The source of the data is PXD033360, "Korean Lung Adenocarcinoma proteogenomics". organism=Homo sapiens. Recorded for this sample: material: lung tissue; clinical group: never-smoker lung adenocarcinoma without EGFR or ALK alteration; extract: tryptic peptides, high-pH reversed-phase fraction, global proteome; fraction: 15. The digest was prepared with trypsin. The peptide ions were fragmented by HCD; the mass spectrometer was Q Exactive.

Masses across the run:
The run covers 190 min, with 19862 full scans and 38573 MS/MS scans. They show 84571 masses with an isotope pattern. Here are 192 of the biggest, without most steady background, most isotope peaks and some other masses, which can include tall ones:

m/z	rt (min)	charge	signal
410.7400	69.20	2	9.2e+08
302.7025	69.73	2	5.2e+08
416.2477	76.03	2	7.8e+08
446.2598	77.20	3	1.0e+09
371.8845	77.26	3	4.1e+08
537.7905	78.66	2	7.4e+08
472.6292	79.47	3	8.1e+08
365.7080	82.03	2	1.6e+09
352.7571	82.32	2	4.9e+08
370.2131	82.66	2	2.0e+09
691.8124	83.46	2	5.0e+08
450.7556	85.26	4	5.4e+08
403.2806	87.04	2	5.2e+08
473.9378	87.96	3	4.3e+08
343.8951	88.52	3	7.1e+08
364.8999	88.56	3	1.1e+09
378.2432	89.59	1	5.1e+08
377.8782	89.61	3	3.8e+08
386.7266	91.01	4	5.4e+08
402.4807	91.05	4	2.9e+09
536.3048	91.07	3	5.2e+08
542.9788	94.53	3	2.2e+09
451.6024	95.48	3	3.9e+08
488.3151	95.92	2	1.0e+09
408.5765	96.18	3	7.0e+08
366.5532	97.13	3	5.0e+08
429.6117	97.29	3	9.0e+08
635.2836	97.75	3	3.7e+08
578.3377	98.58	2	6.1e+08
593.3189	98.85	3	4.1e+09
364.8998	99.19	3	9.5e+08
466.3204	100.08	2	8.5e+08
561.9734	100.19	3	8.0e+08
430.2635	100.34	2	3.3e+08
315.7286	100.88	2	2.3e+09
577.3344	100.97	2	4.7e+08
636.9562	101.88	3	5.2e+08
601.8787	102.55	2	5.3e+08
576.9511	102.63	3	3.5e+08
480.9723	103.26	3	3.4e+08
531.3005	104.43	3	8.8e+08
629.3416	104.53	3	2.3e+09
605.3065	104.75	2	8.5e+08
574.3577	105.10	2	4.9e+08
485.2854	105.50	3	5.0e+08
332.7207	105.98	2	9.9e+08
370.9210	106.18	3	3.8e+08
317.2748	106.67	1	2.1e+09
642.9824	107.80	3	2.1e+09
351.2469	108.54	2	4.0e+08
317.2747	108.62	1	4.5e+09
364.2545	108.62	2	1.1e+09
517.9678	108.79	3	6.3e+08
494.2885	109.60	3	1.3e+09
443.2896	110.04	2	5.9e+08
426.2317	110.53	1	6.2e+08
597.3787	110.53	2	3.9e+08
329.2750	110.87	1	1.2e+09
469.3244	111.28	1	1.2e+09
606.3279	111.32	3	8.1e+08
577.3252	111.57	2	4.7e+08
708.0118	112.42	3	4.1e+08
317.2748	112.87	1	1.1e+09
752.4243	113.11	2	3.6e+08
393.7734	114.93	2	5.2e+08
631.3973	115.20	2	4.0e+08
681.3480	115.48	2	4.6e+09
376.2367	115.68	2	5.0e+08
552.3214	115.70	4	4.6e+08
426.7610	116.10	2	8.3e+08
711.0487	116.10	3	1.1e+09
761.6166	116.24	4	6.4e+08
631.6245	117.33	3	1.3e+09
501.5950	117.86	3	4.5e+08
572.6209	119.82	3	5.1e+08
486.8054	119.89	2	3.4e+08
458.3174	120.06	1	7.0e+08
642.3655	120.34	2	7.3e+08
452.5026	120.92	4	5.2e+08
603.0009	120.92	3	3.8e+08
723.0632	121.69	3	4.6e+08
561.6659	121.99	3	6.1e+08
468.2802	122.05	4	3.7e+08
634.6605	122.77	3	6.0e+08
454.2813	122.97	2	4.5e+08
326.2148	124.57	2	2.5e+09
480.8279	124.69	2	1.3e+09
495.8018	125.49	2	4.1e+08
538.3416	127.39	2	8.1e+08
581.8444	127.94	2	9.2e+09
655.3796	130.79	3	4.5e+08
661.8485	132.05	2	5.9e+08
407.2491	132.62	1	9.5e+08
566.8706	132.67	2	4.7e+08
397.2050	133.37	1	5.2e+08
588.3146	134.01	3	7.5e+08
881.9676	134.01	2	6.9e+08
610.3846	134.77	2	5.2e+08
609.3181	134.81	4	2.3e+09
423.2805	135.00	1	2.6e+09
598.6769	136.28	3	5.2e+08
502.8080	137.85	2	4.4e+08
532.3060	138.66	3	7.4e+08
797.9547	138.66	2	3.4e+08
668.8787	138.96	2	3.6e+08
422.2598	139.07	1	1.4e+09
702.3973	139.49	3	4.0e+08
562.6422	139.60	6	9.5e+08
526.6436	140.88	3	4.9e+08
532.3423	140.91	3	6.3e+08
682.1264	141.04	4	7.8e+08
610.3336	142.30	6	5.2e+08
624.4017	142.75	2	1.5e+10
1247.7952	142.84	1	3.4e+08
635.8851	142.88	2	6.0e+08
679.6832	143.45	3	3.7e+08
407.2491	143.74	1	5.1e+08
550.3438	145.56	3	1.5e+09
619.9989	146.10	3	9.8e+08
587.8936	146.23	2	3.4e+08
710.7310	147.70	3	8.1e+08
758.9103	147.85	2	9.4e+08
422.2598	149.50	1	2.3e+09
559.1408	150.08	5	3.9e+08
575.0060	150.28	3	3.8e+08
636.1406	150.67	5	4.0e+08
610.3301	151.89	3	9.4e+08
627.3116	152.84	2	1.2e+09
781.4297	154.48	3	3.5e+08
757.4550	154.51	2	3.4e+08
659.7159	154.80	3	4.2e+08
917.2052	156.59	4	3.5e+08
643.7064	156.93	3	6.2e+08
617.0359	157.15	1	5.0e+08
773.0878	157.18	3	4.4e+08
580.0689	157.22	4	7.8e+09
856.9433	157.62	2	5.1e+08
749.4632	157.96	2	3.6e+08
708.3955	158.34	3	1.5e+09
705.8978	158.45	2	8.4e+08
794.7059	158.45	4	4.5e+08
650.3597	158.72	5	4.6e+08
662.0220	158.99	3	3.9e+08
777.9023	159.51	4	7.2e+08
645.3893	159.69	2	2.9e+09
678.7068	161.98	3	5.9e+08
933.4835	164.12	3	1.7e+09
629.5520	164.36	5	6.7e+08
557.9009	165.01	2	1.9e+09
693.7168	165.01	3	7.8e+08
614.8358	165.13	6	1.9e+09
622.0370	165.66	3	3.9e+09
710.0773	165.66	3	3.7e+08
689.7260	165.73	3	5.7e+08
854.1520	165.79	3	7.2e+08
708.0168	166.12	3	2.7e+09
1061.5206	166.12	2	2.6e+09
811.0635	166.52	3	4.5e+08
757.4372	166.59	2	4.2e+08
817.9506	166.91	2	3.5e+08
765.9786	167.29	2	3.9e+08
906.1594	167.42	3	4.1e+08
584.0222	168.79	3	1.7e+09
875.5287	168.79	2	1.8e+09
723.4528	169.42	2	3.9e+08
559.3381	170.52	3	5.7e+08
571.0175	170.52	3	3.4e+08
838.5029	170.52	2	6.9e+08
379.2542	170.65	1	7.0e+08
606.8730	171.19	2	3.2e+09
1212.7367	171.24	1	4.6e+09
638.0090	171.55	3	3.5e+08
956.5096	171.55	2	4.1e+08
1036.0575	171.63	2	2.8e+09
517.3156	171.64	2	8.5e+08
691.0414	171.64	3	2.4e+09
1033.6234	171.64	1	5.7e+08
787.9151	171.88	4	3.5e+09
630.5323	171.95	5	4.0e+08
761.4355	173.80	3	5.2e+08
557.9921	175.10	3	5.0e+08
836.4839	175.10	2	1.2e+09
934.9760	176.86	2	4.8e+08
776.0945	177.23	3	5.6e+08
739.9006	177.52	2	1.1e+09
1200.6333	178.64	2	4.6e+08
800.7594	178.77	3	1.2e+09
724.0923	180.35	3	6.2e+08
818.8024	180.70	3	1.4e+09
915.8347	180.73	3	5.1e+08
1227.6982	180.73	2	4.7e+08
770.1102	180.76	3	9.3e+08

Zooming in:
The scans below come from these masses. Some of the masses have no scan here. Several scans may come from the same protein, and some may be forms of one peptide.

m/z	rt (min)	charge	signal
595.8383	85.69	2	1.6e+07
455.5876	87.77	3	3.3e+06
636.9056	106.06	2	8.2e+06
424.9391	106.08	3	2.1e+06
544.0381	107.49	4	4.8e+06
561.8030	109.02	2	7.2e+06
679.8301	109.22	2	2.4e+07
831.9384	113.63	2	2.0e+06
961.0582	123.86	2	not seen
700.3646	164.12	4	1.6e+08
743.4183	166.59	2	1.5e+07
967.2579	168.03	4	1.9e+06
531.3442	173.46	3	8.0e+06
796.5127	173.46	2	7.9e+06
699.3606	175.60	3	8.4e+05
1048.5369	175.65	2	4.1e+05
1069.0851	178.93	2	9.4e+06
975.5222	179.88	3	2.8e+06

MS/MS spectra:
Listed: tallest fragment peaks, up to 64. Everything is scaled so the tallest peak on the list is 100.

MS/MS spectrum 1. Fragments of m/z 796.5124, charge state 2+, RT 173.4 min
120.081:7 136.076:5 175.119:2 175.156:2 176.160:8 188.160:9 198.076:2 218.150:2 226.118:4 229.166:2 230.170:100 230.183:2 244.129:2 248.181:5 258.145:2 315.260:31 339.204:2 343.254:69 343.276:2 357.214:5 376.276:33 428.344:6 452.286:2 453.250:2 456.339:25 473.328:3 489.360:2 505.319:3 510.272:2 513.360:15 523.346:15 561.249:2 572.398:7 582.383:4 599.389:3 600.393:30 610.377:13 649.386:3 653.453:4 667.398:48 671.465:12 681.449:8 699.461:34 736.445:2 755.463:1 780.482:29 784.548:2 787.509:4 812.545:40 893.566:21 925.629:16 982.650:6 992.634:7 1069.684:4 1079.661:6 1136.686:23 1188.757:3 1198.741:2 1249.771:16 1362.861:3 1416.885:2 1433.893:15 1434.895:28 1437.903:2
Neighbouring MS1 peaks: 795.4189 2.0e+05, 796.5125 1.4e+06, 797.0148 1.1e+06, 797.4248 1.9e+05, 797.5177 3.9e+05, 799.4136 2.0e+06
Top candidate: (+229.16)-LIGSVLIGSFK(+229.16), probability 0.99
Protein: Fer-1-like protein 6 (FER1L6, Q2WGJ9)
Peak annotations: {"y1": 376.276, "y2": 523.346, "y3": 610.377, "y4": 667.398, "y5": 780.482, "y6": 893.566, "y7": 992.634, "y8": 1079.661, "y9": 1136.686, "y10": 1249.771, "b1": 343.254, "b2": 456.339, "b3": 513.360, "b4": 600.393, "b5": 699.461, "b6": 812.545, "b7": 925.629, "b8": 982.650, "b9": 1069.684, "y4-H2O": 649.386, "b4-H2O": 582.383, "b5-H2O": 681.449, "b10-H2O": 1198.741, "a1": 315.260, "a2": 428.344, "a4": 572.398, "a5": 671.465, "a6": 784.548, "p-H2O++": 787.509, "int GSV-H2O": 226.118, "int GSV": 244.129, "int IGS": 258.145, "int IGSV": 357.214, "imm. F": 120.081, "tag ion": 230.170}

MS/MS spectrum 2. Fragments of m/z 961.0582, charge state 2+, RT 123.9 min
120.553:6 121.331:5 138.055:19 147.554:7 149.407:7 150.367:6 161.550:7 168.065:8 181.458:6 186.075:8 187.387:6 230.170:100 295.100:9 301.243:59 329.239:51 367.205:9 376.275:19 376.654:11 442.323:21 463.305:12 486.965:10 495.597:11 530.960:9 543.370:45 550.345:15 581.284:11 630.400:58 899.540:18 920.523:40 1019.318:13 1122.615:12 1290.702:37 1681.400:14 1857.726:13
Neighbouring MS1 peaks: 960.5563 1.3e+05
Top candidate: (+229.16)-VLTSPATTPTATSSK(+229.16) isolated at M+1, probability 0.99
Protein: Mucin-5B (MUC5B, Q9HC84)
Peak annotations: {"y1": 376.275, "y2": 463.305, "y3": 550.345, "y7": 920.523, "y9": 1122.615, "y11": 1290.702, "b1": 329.239, "b2": 442.323, "b3": 543.370, "b4": 630.400, "b7": 899.540, "a1": 301.243, "tag ion": 230.170}

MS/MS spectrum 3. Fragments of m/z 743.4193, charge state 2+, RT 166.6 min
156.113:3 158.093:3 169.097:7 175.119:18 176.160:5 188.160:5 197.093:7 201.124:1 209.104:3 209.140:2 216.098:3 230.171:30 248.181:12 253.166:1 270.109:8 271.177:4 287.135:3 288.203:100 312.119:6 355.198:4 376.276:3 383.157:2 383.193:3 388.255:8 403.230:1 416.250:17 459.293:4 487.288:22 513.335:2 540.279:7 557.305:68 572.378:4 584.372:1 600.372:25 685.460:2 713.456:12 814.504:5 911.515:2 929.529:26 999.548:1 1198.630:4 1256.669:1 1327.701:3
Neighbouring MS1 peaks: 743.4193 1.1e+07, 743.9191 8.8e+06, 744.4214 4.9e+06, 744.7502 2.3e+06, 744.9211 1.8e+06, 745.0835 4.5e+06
Top candidate: (+229.16)-WALLTDPGDIR, probability 0.99
Protein: Fer-1-like protein 6 (FER1L6, Q2WGJ9)
Peak annotations: {"y1": 175.119, "y2": 288.203, "y3": 403.230, "y5": 557.305, "y9": 999.548, "b1": 416.250, "b2": 487.288, "b3": 600.372, "b4": 713.456, "b5": 814.504, "b6": 929.529, "b9": 1198.630, "y1-NH3": 158.093, "y2-NH3": 271.177, "y5-NH3": 540.279, "b6-H2O": 911.515, "a1": 388.255, "a2": 459.293, "a3": 572.378, "a4": 685.460, "int DPG": 270.109, "int PGDI": 383.193, "tag ion": 230.171}

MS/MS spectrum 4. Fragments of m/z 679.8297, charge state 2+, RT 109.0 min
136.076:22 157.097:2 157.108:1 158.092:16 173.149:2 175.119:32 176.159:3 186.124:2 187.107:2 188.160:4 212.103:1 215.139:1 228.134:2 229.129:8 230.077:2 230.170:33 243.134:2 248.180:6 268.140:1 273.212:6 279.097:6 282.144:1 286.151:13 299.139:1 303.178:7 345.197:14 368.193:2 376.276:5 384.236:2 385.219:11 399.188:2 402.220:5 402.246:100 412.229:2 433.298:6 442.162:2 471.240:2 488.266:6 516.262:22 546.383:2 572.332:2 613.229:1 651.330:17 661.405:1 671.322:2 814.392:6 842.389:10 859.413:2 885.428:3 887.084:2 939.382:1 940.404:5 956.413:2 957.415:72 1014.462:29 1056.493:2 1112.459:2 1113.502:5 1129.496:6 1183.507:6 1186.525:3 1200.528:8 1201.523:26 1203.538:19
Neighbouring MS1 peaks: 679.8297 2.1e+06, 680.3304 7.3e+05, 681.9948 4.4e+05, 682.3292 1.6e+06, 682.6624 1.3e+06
Top candidate: (+229.16)-DGNYYDVGAR, probability 0.99
Protein: Mucin-5B (MUC5B, Q9HC84)
Peak annotations: {"y1": 175.119, "y3": 303.178, "y4": 402.246, "y9": 1014.462, "b1": 345.197, "b2": 402.220, "b3": 516.262, "b5": 842.389, "b6": 957.415, "b7": 1056.493, "b8": 1113.502, "y1-H2O": 157.108, "y1-NH3": 158.092, "y2-NH3": 229.129, "y3-NH3": 286.151, "y4-H2O": 384.236, "y4-NH3": 385.219, "a3": 488.266, "a5": 814.392, "p-NH3++": 671.322, "int VG": 157.097, "int VGA": 228.134, "int YD": 279.097, "int YYD": 442.162, "imm. Y": 136.076, "tag ion": 230.170}

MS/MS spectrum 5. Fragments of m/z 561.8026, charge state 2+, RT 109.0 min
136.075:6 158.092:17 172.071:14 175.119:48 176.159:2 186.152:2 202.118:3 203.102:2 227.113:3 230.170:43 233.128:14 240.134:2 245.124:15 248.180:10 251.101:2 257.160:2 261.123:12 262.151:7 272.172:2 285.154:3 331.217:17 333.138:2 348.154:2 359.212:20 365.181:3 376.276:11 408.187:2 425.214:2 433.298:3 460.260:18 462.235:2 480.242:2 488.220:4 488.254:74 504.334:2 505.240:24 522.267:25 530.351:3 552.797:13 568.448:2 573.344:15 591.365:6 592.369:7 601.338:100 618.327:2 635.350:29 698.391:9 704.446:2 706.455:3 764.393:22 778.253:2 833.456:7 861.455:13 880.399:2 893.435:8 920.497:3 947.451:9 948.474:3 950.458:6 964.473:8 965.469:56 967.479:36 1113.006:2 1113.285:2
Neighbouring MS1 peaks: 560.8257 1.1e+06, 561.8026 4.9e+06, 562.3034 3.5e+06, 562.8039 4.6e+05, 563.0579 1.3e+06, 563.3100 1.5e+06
Top candidate: (+229.16)-EELPYSR, probability 0.99
Protein: Mucin-5B (MUC5B, Q9HC84)
Peak annotations: {"y1": 175.119, "y2": 262.151, "y3": 425.214, "y4": 522.267, "y5": 635.350, "y6": 764.393, "b1": 359.212, "b2": 488.254, "b3": 601.338, "b4": 698.391, "b5": 861.455, "y1-NH3": 158.092, "y2-NH3": 245.124, "y3-NH3": 408.187, "y4-NH3": 505.240, "y5-NH3": 618.327, "a1": 331.217, "a2": 460.260, "a3": 573.344, "a5": 833.456, "p-H2O++": 552.797, "int PY-CO": 233.128, "int YS": 251.101, "int PY": 261.123, "int PYS": 348.154, "imm. Y": 136.075, "tag ion": 230.170}

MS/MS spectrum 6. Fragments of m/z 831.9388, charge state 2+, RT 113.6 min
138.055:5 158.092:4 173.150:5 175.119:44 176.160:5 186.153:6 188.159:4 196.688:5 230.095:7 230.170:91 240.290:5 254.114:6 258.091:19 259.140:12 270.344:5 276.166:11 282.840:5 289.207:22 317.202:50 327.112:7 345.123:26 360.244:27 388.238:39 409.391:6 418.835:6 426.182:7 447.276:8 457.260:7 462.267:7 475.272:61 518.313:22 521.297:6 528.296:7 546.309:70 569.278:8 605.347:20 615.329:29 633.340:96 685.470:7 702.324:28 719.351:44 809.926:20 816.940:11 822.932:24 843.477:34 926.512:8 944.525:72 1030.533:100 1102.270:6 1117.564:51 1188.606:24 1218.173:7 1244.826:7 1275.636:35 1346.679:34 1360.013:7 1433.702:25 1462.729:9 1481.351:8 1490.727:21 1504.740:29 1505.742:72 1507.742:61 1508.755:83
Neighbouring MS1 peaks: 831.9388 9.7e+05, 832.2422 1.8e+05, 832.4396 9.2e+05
Top candidate: (+229.16)-SASASPLTPC(+57.02)SVTR, probability 0.99
Protein: MAP7 domain-containing protein 1 (MAP7D1, Q3KQU3)
Peak annotations: {"y1": 175.119, "y2": 276.166, "y4": 462.267, "y6": 719.351, "y9": 1030.533, "y10": 1117.564, "y11": 1188.606, "y12": 1275.636, "y13": 1346.679, "b1": 317.202, "b2": 388.238, "b3": 475.272, "b4": 546.309, "b5": 633.340, "b7": 843.477, "b8": 944.525, "y1-NH3": 158.092, "y2-NH3": 259.140, "y6-NH3": 702.324, "b3-H2O": 457.260, "b4-H2O": 528.296, "b5-H2O": 615.329, "b8-H2O": 926.512, "a1": 289.207, "a2": 360.244, "a3": 447.276, "a4": 518.313, "a5": 605.347, "p-H2O++": 822.932, "int PC(+57.02)-CO": 230.095, "int PC(+57.02)": 258.091, "int PC(+57.02)S-H2O": 327.112, "int PC(+57.02)S": 345.123, "int PLTPC(+57.02)": 569.278, "tag ion": 230.170}

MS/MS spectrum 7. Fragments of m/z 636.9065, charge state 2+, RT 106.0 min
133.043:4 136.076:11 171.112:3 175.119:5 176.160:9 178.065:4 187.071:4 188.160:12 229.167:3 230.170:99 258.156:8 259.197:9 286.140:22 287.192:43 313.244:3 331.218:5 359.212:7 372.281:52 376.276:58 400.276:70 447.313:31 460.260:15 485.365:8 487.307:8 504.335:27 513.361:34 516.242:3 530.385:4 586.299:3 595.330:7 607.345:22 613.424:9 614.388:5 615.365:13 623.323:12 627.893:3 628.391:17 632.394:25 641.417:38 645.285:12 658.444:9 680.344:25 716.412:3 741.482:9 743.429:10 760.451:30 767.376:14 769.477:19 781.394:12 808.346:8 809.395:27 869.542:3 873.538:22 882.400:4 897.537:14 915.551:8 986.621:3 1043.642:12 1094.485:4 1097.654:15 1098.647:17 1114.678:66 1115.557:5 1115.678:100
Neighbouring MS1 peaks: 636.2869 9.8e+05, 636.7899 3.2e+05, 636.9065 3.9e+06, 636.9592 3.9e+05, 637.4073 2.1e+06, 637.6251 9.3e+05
Top candidate: (+229.16)-GIIQQQK(+229.16), probability 0.99
Protein: Fer-1-like protein 6 (FER1L6, Q2WGJ9)
Peak annotations: {"y1": 376.276, "y2": 504.335, "y3": 632.394, "y4": 760.451, "y5": 873.538, "y6": 986.621, "b1": 287.192, "b2": 400.276, "b3": 513.361, "b4": 641.417, "b5": 769.477, "b6": 897.537, "y2-NH3": 487.307, "y3-NH3": 615.365, "y4-NH3": 743.429, "a1": 259.197, "a2": 372.281, "a3": 485.365, "a4": 613.424, "a5": 741.482, "a6": 869.542, "p-NH3++": 628.391, "tag ion": 230.170}
Probable second peptide in the scan: (+229.16)-ETYGEM(+15.99)ADC(+57.02)C(+57.02)AK(+229.16) (3+), giving y2 447.313, b2 460.260, y3 607.345, b3 623.323, b4 680.344, y4 767.376, y5 882.400

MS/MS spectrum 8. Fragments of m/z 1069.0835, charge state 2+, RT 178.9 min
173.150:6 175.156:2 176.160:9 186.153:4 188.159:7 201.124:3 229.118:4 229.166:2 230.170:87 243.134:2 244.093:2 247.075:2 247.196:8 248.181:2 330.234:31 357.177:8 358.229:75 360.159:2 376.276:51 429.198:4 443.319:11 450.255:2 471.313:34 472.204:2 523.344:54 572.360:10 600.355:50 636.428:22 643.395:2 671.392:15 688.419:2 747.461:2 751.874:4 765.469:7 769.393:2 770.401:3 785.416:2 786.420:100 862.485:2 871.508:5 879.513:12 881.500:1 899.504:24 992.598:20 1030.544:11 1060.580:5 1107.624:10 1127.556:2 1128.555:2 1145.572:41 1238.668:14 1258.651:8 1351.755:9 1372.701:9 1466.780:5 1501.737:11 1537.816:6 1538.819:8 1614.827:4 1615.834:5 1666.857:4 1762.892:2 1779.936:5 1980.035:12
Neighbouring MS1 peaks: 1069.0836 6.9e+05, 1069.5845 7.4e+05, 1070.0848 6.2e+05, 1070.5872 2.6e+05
Top candidate: (+229.16)-QLEADIMDINEIFK(+229.16), probability 0.99
Protein: Syntaxin-7 (STX7, O15400)
Peak annotations: {"y1": 376.276, "y2": 523.344, "y3": 636.428, "y4": 765.469, "y5": 879.513, "y6": 992.598, "y7": 1107.624, "y8": 1238.668, "y9": 1351.755, "y10": 1466.780, "y11": 1537.816, "y12": 1666.857, "y13": 1779.936, "b1": 358.229, "b2": 471.313, "b3": 600.355, "b4": 671.392, "b5": 786.420, "b6": 899.504, "b7": 1030.544, "b8": 1145.572, "b9": 1258.651, "b10": 1372.701, "b11": 1501.737, "b12": 1614.827, "y4-H2O": 747.461, "y5-NH3": 862.485, "b5-NH3": 769.393, "b6-H2O": 881.500, "b8-H2O": 1127.556, "b8-NH3": 1128.555, "a1": 330.234, "a2": 443.319, "a3": 572.360, "a4": 643.395, "a6": 871.508, "p-NH3++": 1060.580, "int DI-CO": 201.124, "int DI": 229.118, "int LE": 243.134, "int NE": 244.093, "int MD": 247.075, "int INE": 357.177, "int DIM": 360.159, "int LEAD": 429.198, "int DINE": 472.204, "tag ion": 230.170, "y11 13C": 1538.819, "b12 13C": 1615.834}

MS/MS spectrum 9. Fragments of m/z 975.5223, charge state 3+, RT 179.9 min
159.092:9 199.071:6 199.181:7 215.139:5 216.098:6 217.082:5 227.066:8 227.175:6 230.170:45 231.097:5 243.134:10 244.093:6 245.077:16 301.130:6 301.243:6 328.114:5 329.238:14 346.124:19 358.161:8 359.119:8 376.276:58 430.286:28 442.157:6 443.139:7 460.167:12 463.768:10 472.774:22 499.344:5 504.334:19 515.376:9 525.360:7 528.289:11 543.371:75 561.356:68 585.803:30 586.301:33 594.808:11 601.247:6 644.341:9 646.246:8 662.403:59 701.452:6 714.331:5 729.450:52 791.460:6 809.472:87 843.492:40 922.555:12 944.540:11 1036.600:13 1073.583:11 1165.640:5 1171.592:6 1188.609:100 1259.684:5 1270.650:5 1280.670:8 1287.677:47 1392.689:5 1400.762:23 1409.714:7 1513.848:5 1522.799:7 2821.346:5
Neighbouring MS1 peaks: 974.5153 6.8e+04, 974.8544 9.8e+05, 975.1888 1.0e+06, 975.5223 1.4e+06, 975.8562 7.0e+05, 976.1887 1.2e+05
Top candidate: (+229.16)-VTIWNTEDVILEDENIFTGQK(+229.16) isolated at M+2, probability 0.99
Protein: Fer-1-like protein 6 (FER1L6, Q2WGJ9)
Peak annotations: {"y1": 376.276, "y2": 504.334, "y3": 561.356, "y4": 662.403, "y5": 809.472, "y6": 922.555, "y7": 1036.600, "y8": 1165.640, "y9": 1280.670, "y10": 1409.714, "y11": 1522.799, "b1": 329.238, "b2": 430.286, "b3": 543.371, "b4": 729.450, "b5": 843.492, "b6": 944.540, "b7": 1073.583, "b8": 1188.609, "b9": 1287.677, "b10": 1400.762, "b11": 1513.848, "y5-H2O": 791.460, "y10-NH3": 1392.689, "b3-H2O": 525.360, "b8-NH3": 1171.592, "b9-NH3": 1270.650, "a1": 301.243, "a3": 515.376, "a4": 701.452, "a9": 1259.684, "int IL-CO": 199.181, "int TI": 215.139, "int NT": 216.098, "int ED-CO": 217.082, "int ED-H2O": 227.066, "int IL": 227.175, "int TE": 231.097, "int LE": 243.134, "int EN": 244.093, "int ED": 245.077, "int WN": 301.130, "int TED-H2O": 328.114, "int TED": 346.124, "int LED": 358.161, "int DEN": 359.119, "int NTED": 460.167, "imm. W": 159.092, "tag ion": 230.170}

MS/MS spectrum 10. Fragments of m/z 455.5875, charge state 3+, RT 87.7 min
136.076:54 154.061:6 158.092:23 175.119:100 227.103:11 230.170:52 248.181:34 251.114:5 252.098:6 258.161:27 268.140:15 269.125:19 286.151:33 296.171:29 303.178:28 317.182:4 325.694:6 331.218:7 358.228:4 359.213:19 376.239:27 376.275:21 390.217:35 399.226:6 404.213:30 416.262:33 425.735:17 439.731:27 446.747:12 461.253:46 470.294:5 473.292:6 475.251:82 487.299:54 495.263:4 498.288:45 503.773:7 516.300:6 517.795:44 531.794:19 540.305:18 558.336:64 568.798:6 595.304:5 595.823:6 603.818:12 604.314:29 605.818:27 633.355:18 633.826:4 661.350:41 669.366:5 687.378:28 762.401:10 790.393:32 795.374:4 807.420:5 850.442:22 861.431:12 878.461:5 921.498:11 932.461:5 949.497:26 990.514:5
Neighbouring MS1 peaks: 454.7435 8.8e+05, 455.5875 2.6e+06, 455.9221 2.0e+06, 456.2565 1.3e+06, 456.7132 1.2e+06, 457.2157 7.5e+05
Top candidate: (+229.16)-ERYEAAIQR, probability 0.99
Protein: MAP7 domain-containing protein 1 (MAP7D1, Q3KQU3)
Peak annotations: {"y1": 175.119, "y2": 303.178, "y3": 416.262, "y4": 487.299, "y5": 558.336, "y6": 687.378, "y7": 850.442, "y8++": 503.773, "b1": 359.213, "b2++": 258.161, "b4": 807.420, "b4++": 404.213, "b5": 878.461, "b5++": 439.731, "b6": 949.497, "b6++": 475.251, "b7++": 531.794, "b8++": 595.823, "y1-NH3": 158.092, "y2-NH3": 286.151, "y6-H2O": 669.366, "y8-NH3++": 495.263, "b2-NH3": 498.288, "b3-NH3": 661.350, "b4-NH3": 790.393, "b5-NH3": 861.431, "b6-NH3": 932.461, "a1": 331.218, "a6": 921.498, "imm. Y": 136.076, "tag ion": 230.170}

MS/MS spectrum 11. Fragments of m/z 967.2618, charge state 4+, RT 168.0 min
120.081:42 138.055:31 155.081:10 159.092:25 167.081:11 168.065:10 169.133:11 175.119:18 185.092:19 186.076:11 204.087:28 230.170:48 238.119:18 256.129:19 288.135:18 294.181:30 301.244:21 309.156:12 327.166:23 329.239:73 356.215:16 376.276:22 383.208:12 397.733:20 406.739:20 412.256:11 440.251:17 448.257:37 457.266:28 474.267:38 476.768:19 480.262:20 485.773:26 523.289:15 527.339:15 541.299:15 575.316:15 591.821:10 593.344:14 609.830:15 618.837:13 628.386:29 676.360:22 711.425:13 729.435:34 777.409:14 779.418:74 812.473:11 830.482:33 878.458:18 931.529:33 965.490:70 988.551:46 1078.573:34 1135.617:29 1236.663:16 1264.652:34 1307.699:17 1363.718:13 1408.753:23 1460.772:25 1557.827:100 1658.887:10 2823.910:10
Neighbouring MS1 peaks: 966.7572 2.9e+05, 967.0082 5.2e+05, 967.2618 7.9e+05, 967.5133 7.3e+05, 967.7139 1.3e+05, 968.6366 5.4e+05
Top candidate: (+229.16)-VPTTTTTGFTATPSSSPGTALTPPVWISTTTTPTTR isolated at M+2, probability 0.99
Protein: Mucin-5B (MUC5B, Q9HC84)
Peak annotations: {"y1": 175.119, "y4": 474.267, "y5": 575.316, "y6": 676.360, "y7": 777.409, "y8": 878.458, "y9": 965.490, "y10": 1078.573, "y11": 1264.652, "y12": 1363.718, "y13": 1460.772, "y14": 1557.827, "y14++": 779.418, "y15": 1658.887, "b1": 329.239, "b3": 527.339, "b4": 628.386, "b5": 729.435, "b6": 830.482, "b7": 931.529, "b8": 988.551, "b9": 1135.617, "b10": 1236.663, "b11": 1307.699, "b12": 1408.753, "b5-H2O": 711.425, "b6-H2O": 812.473, "a1": 301.244, "int PG": 155.081, "int PS-H2O": 167.081, "int PS": 185.092, "int PGT-H2O": 238.119, "int PGT": 256.129, "int PPV": 294.181, "int PGTA": 327.166, "int PVW": 383.208, "int PGTAL": 440.251, "int PPVW": 480.262, "int PGTALT": 541.299, "int PPVWI": 593.344, "imm. F": 120.081, "imm. W": 159.092, "tag ion": 230.170}

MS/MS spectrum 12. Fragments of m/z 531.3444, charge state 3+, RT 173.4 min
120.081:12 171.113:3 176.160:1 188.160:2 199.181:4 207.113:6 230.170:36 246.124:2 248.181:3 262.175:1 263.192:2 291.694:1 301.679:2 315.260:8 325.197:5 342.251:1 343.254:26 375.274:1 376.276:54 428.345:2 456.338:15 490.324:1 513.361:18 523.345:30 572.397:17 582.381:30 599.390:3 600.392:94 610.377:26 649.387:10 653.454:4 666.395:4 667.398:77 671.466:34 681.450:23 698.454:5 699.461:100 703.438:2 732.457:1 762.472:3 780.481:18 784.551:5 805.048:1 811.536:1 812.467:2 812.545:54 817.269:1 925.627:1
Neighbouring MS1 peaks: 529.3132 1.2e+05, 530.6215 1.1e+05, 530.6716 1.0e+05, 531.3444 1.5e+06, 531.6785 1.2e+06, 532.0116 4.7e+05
Same neutral mass as scan 1, in a different charge state and at about the same time. The peaks in common include scan 1's b5, b6, b7, y1, y2, y3, y4 and y5.
Top candidate: (+229.16)-LIGSVLIGSFK(+229.16), probability 0.99
Protein: Fer-1-like protein 6 (FER1L6, Q2WGJ9)
Peak annotations: {"y1": 376.276, "y2": 523.345, "y2++": 262.175, "y3": 610.377, "y4": 667.398, "y5": 780.481, "b1": 343.254, "b2": 456.338, "b3": 513.361, "b4": 600.392, "b5": 699.461, "b6": 812.545, "b7": 925.627, "y4-H2O": 649.387, "y4-H2O++": 325.197, "y5-H2O": 762.472, "b4-H2O": 582.381, "b5-H2O": 681.450, "a1": 315.260, "a2": 428.345, "a4": 572.397, "a5": 671.466, "a6": 784.551, "int IG": 171.113, "imm. F": 120.081, "tag ion": 230.170}

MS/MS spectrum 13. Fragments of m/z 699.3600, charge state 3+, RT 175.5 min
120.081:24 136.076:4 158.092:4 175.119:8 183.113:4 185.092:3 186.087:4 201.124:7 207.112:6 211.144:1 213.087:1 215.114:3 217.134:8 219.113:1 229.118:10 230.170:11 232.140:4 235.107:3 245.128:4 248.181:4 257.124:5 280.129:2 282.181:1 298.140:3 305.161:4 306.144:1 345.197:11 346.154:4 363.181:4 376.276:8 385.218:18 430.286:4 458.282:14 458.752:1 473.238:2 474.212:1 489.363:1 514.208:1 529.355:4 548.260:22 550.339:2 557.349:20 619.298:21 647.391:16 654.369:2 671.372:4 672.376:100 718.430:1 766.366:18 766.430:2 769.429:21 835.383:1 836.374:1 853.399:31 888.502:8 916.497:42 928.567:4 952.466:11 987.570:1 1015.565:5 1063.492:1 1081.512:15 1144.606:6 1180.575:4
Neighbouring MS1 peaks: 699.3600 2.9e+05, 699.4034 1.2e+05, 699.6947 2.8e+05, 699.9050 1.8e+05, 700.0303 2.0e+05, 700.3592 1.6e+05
Top candidate: (+229.16)-DLVDPFVEVSFAGQMGR, probability 0.99
Protein: Fer-1-like protein 6 (FER1L6, Q2WGJ9)
Peak annotations: {"y1": 175.119, "y2": 232.140, "y3": 363.181, "y5": 548.260, "y6": 619.298, "y7": 766.366, "y8": 853.399, "y9": 952.466, "y10": 1081.512, "y11": 1180.575, "b1": 345.197, "b2": 458.282, "b3": 557.349, "b4": 672.376, "b5": 769.429, "b6": 916.497, "b7": 1015.565, "b8": 1144.606, "y1-NH3": 158.092, "y2-NH3": 215.114, "y3-NH3": 346.154, "y4-NH3": 474.212, "y8-H2O": 835.383, "y8-NH3": 836.374, "y10-H2O": 1063.492, "b4-H2O": 654.369, "a2": 430.286, "a3": 529.355, "a6": 888.502, "a7": 987.570, "int DP-CO": 185.092, "int GQ": 186.087, "int VE-CO": 201.124, "int SF-CO": 207.112, "int DP": 213.087, "int PF-CO": 217.134, "int FA": 219.113, "int VE": 229.118, "int SF": 235.107, "int PF": 245.128, "int AGQ": 257.124, "int SFA": 306.144, "int PFVE": 473.238, "imm. F": 120.081, "tag ion": 230.170}

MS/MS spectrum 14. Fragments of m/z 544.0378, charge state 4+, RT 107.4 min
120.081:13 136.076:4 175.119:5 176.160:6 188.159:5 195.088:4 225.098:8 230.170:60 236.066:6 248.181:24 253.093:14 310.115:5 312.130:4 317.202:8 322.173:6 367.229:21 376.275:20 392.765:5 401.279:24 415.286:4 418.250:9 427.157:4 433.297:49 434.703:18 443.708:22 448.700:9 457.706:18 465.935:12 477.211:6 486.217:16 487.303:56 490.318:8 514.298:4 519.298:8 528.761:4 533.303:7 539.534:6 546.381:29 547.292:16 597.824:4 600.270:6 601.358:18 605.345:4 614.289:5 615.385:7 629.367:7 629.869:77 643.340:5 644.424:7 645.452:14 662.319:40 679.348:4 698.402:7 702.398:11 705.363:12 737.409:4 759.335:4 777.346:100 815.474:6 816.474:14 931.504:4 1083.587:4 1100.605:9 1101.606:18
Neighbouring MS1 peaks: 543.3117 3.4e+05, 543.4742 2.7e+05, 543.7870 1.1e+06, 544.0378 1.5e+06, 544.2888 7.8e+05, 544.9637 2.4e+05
Top candidate: (+229.16)-STEDDHGLDGDRVIGK(+229.16) isolated at M+1, probability 0.99
Protein: Fer-1-like protein 6 (FER1L6, Q2WGJ9)
Peak annotations: {"y1": 376.275, "y2": 433.297, "y3": 546.381, "y4": 645.452, "y5++": 401.279, "y7++": 487.303, "y9++": 601.358, "y10++": 629.869, "y11++": 698.402, "y11+++": 465.935, "b1": 317.202, "b2": 418.250, "b3": 547.292, "b4": 662.319, "b5": 777.346, "b6++": 457.706, "b7++": 486.217, "b9++": 600.270, "y2-H2O": 415.286, "y5-NH3++": 392.765, "b5-H2O": 759.335, "b6-H2O++": 448.700, "b7-H2O++": 477.211, "a3": 519.298, "p-NH3++++": 539.534, "int HG": 195.088, "int DH-CO": 225.098, "int DH": 253.093, "int DHG": 310.115, "tag ion": 230.170}

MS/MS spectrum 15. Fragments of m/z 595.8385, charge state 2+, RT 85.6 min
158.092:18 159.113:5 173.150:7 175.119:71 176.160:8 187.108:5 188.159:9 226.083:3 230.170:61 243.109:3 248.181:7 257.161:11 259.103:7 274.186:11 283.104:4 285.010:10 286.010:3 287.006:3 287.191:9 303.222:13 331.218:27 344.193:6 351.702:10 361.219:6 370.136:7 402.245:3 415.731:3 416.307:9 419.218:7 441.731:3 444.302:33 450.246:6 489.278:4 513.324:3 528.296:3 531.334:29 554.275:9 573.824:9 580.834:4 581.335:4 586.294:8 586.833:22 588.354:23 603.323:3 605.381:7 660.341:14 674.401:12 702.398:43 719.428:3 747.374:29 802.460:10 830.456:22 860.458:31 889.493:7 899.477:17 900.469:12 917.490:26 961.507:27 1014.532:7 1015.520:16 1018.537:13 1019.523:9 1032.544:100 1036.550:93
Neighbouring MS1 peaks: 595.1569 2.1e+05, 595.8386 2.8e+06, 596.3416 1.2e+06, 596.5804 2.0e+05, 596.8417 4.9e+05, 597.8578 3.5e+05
Top candidate: (+229.16)-TLSGNQSVR, probability 0.99
Protein: ATP-dependent 6-phosphofructokinase, liver type (PFKL, P17858)
Peak annotations: {"y1": 175.119, "y2": 274.186, "y3": 361.219, "y4": 489.278, "y5": 603.323, "y6": 660.341, "y7": 747.374, "y8": 860.458, "b1": 331.218, "b2": 444.302, "b3": 531.334, "b4": 588.354, "b5": 702.398, "b6": 830.456, "b7": 917.490, "y1-NH3": 158.092, "y2-NH3": 257.161, "y3-NH3": 344.193, "y5-NH3": 586.294, "b3-H2O": 513.324, "b7-H2O": 899.477, "b7-NH3": 900.469, "a1": 303.222, "a2": 416.307, "a5": 674.401, "a6": 802.460, "a7": 889.493, "p-H2O++": 586.833, "int SV-CO": 159.113, "int SV": 187.108, "int NQ": 243.109, "int SGN": 259.103, "tag ion": 230.170}

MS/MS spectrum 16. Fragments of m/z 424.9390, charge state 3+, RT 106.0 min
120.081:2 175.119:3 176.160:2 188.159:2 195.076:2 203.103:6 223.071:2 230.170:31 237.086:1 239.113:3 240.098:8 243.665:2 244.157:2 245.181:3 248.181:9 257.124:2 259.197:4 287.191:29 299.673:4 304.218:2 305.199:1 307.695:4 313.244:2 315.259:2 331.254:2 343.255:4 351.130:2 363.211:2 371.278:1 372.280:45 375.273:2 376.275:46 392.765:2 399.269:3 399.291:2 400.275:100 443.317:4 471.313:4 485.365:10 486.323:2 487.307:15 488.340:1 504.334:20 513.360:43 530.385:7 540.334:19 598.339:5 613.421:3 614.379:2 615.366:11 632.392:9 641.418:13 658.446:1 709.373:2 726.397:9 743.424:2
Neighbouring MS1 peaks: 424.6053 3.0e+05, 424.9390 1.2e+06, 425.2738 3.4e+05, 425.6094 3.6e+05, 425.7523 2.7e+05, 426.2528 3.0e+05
The same neutral mass as scan 7, at another charge and at about the same time. The peaks in common include that scan's b1, b2, b3, b4, y1, y2 and y3.
Top candidate: (+229.16)-GIIQQQK(+229.16), probability 0.99
Protein: Fer-1-like protein 6 (FER1L6, Q2WGJ9)
Peak annotations: {"y1": 376.275, "y2": 504.334, "y3": 632.392, "b1": 287.191, "b2": 400.275, "b3": 513.360, "b4": 641.418, "y2-H2O": 486.323, "y2-NH3": 487.307, "y2-NH3++": 244.157, "y3-H2O": 614.379, "y3-NH3": 615.366, "y4-NH3": 743.424, "a1": 259.197, "a2": 372.280, "a3": 485.365, "a4": 613.421, "int QQ": 257.124, "tag ion": 230.170}

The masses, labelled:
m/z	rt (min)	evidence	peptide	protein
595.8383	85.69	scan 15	(+229.16)-TLSGNQSVR	PFKL
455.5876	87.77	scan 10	(+229.16)-ERYEAAIQR	MAP7D1
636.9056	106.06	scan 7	(+229.16)-GIIQQQK(+229.16)	FER1L6
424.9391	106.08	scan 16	(+229.16)-GIIQQQK(+229.16)	FER1L6
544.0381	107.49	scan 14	(+229.16)-STEDDHGLDGDRVIGK(+229.16) isolated at M+1	FER1L6
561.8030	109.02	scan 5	(+229.16)-EELPYSR	MUC5B
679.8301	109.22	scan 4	(+229.16)-DGNYYDVGAR	MUC5B
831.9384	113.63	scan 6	(+229.16)-SASASPLTPC(+57.02)SVTR	MAP7D1
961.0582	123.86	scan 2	(+229.16)-VLTSPATTPTATSSK(+229.16) isolated at M+1	MUC5B
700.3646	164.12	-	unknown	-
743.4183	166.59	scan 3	(+229.16)-WALLTDPGDIR	FER1L6
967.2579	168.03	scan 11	(+229.16)-VPTTTTTGFTATPSSSPGTALTPPVWISTTTTPTTR isolated at M+2	MUC5B
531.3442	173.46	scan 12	(+229.16)-LIGSVLIGSFK(+229.16)	FER1L6
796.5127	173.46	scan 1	(+229.16)-LIGSVLIGSFK(+229.16)	FER1L6
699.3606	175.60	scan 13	(+229.16)-DLVDPFVEVSFAGQMGR	FER1L6
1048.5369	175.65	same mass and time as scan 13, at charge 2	(+229.16)-DLVDPFVEVSFAGQMGR	FER1L6
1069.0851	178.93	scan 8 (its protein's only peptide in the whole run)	(+229.16)-QLEADIMDINEIFK(+229.16)	STX7 (rests on one peptide)
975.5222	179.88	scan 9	(+229.16)-VTIWNTEDVILEDENIFTGQK(+229.16) isolated at M+2	FER1L6

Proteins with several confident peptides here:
- Scans 1, 3, 7, 9, 12, 13, 14 and 16: 6 peptides of Fer-1-like protein 6 (FER1L6, Q2WGJ9). These scans cover residues 155-165, 183-193, 276-292, 680-686, 1305-1320 and 1600-1620 of its 1857 residues.
- Scans 2, 4, 5 and 11: 4 peptides of Mucin-5B (MUC5B, Q9HC84). These scans cover residues 155-161, 1224-1233, 2051-2086 and 4281-4295 of its 5762 residues.
- Scans 6 and 10: 2 peptides of MAP7 domain-containing protein 1 (MAP7D1, Q3KQU3). These scans cover residues 209-217 and 364-377 of its 841 residues.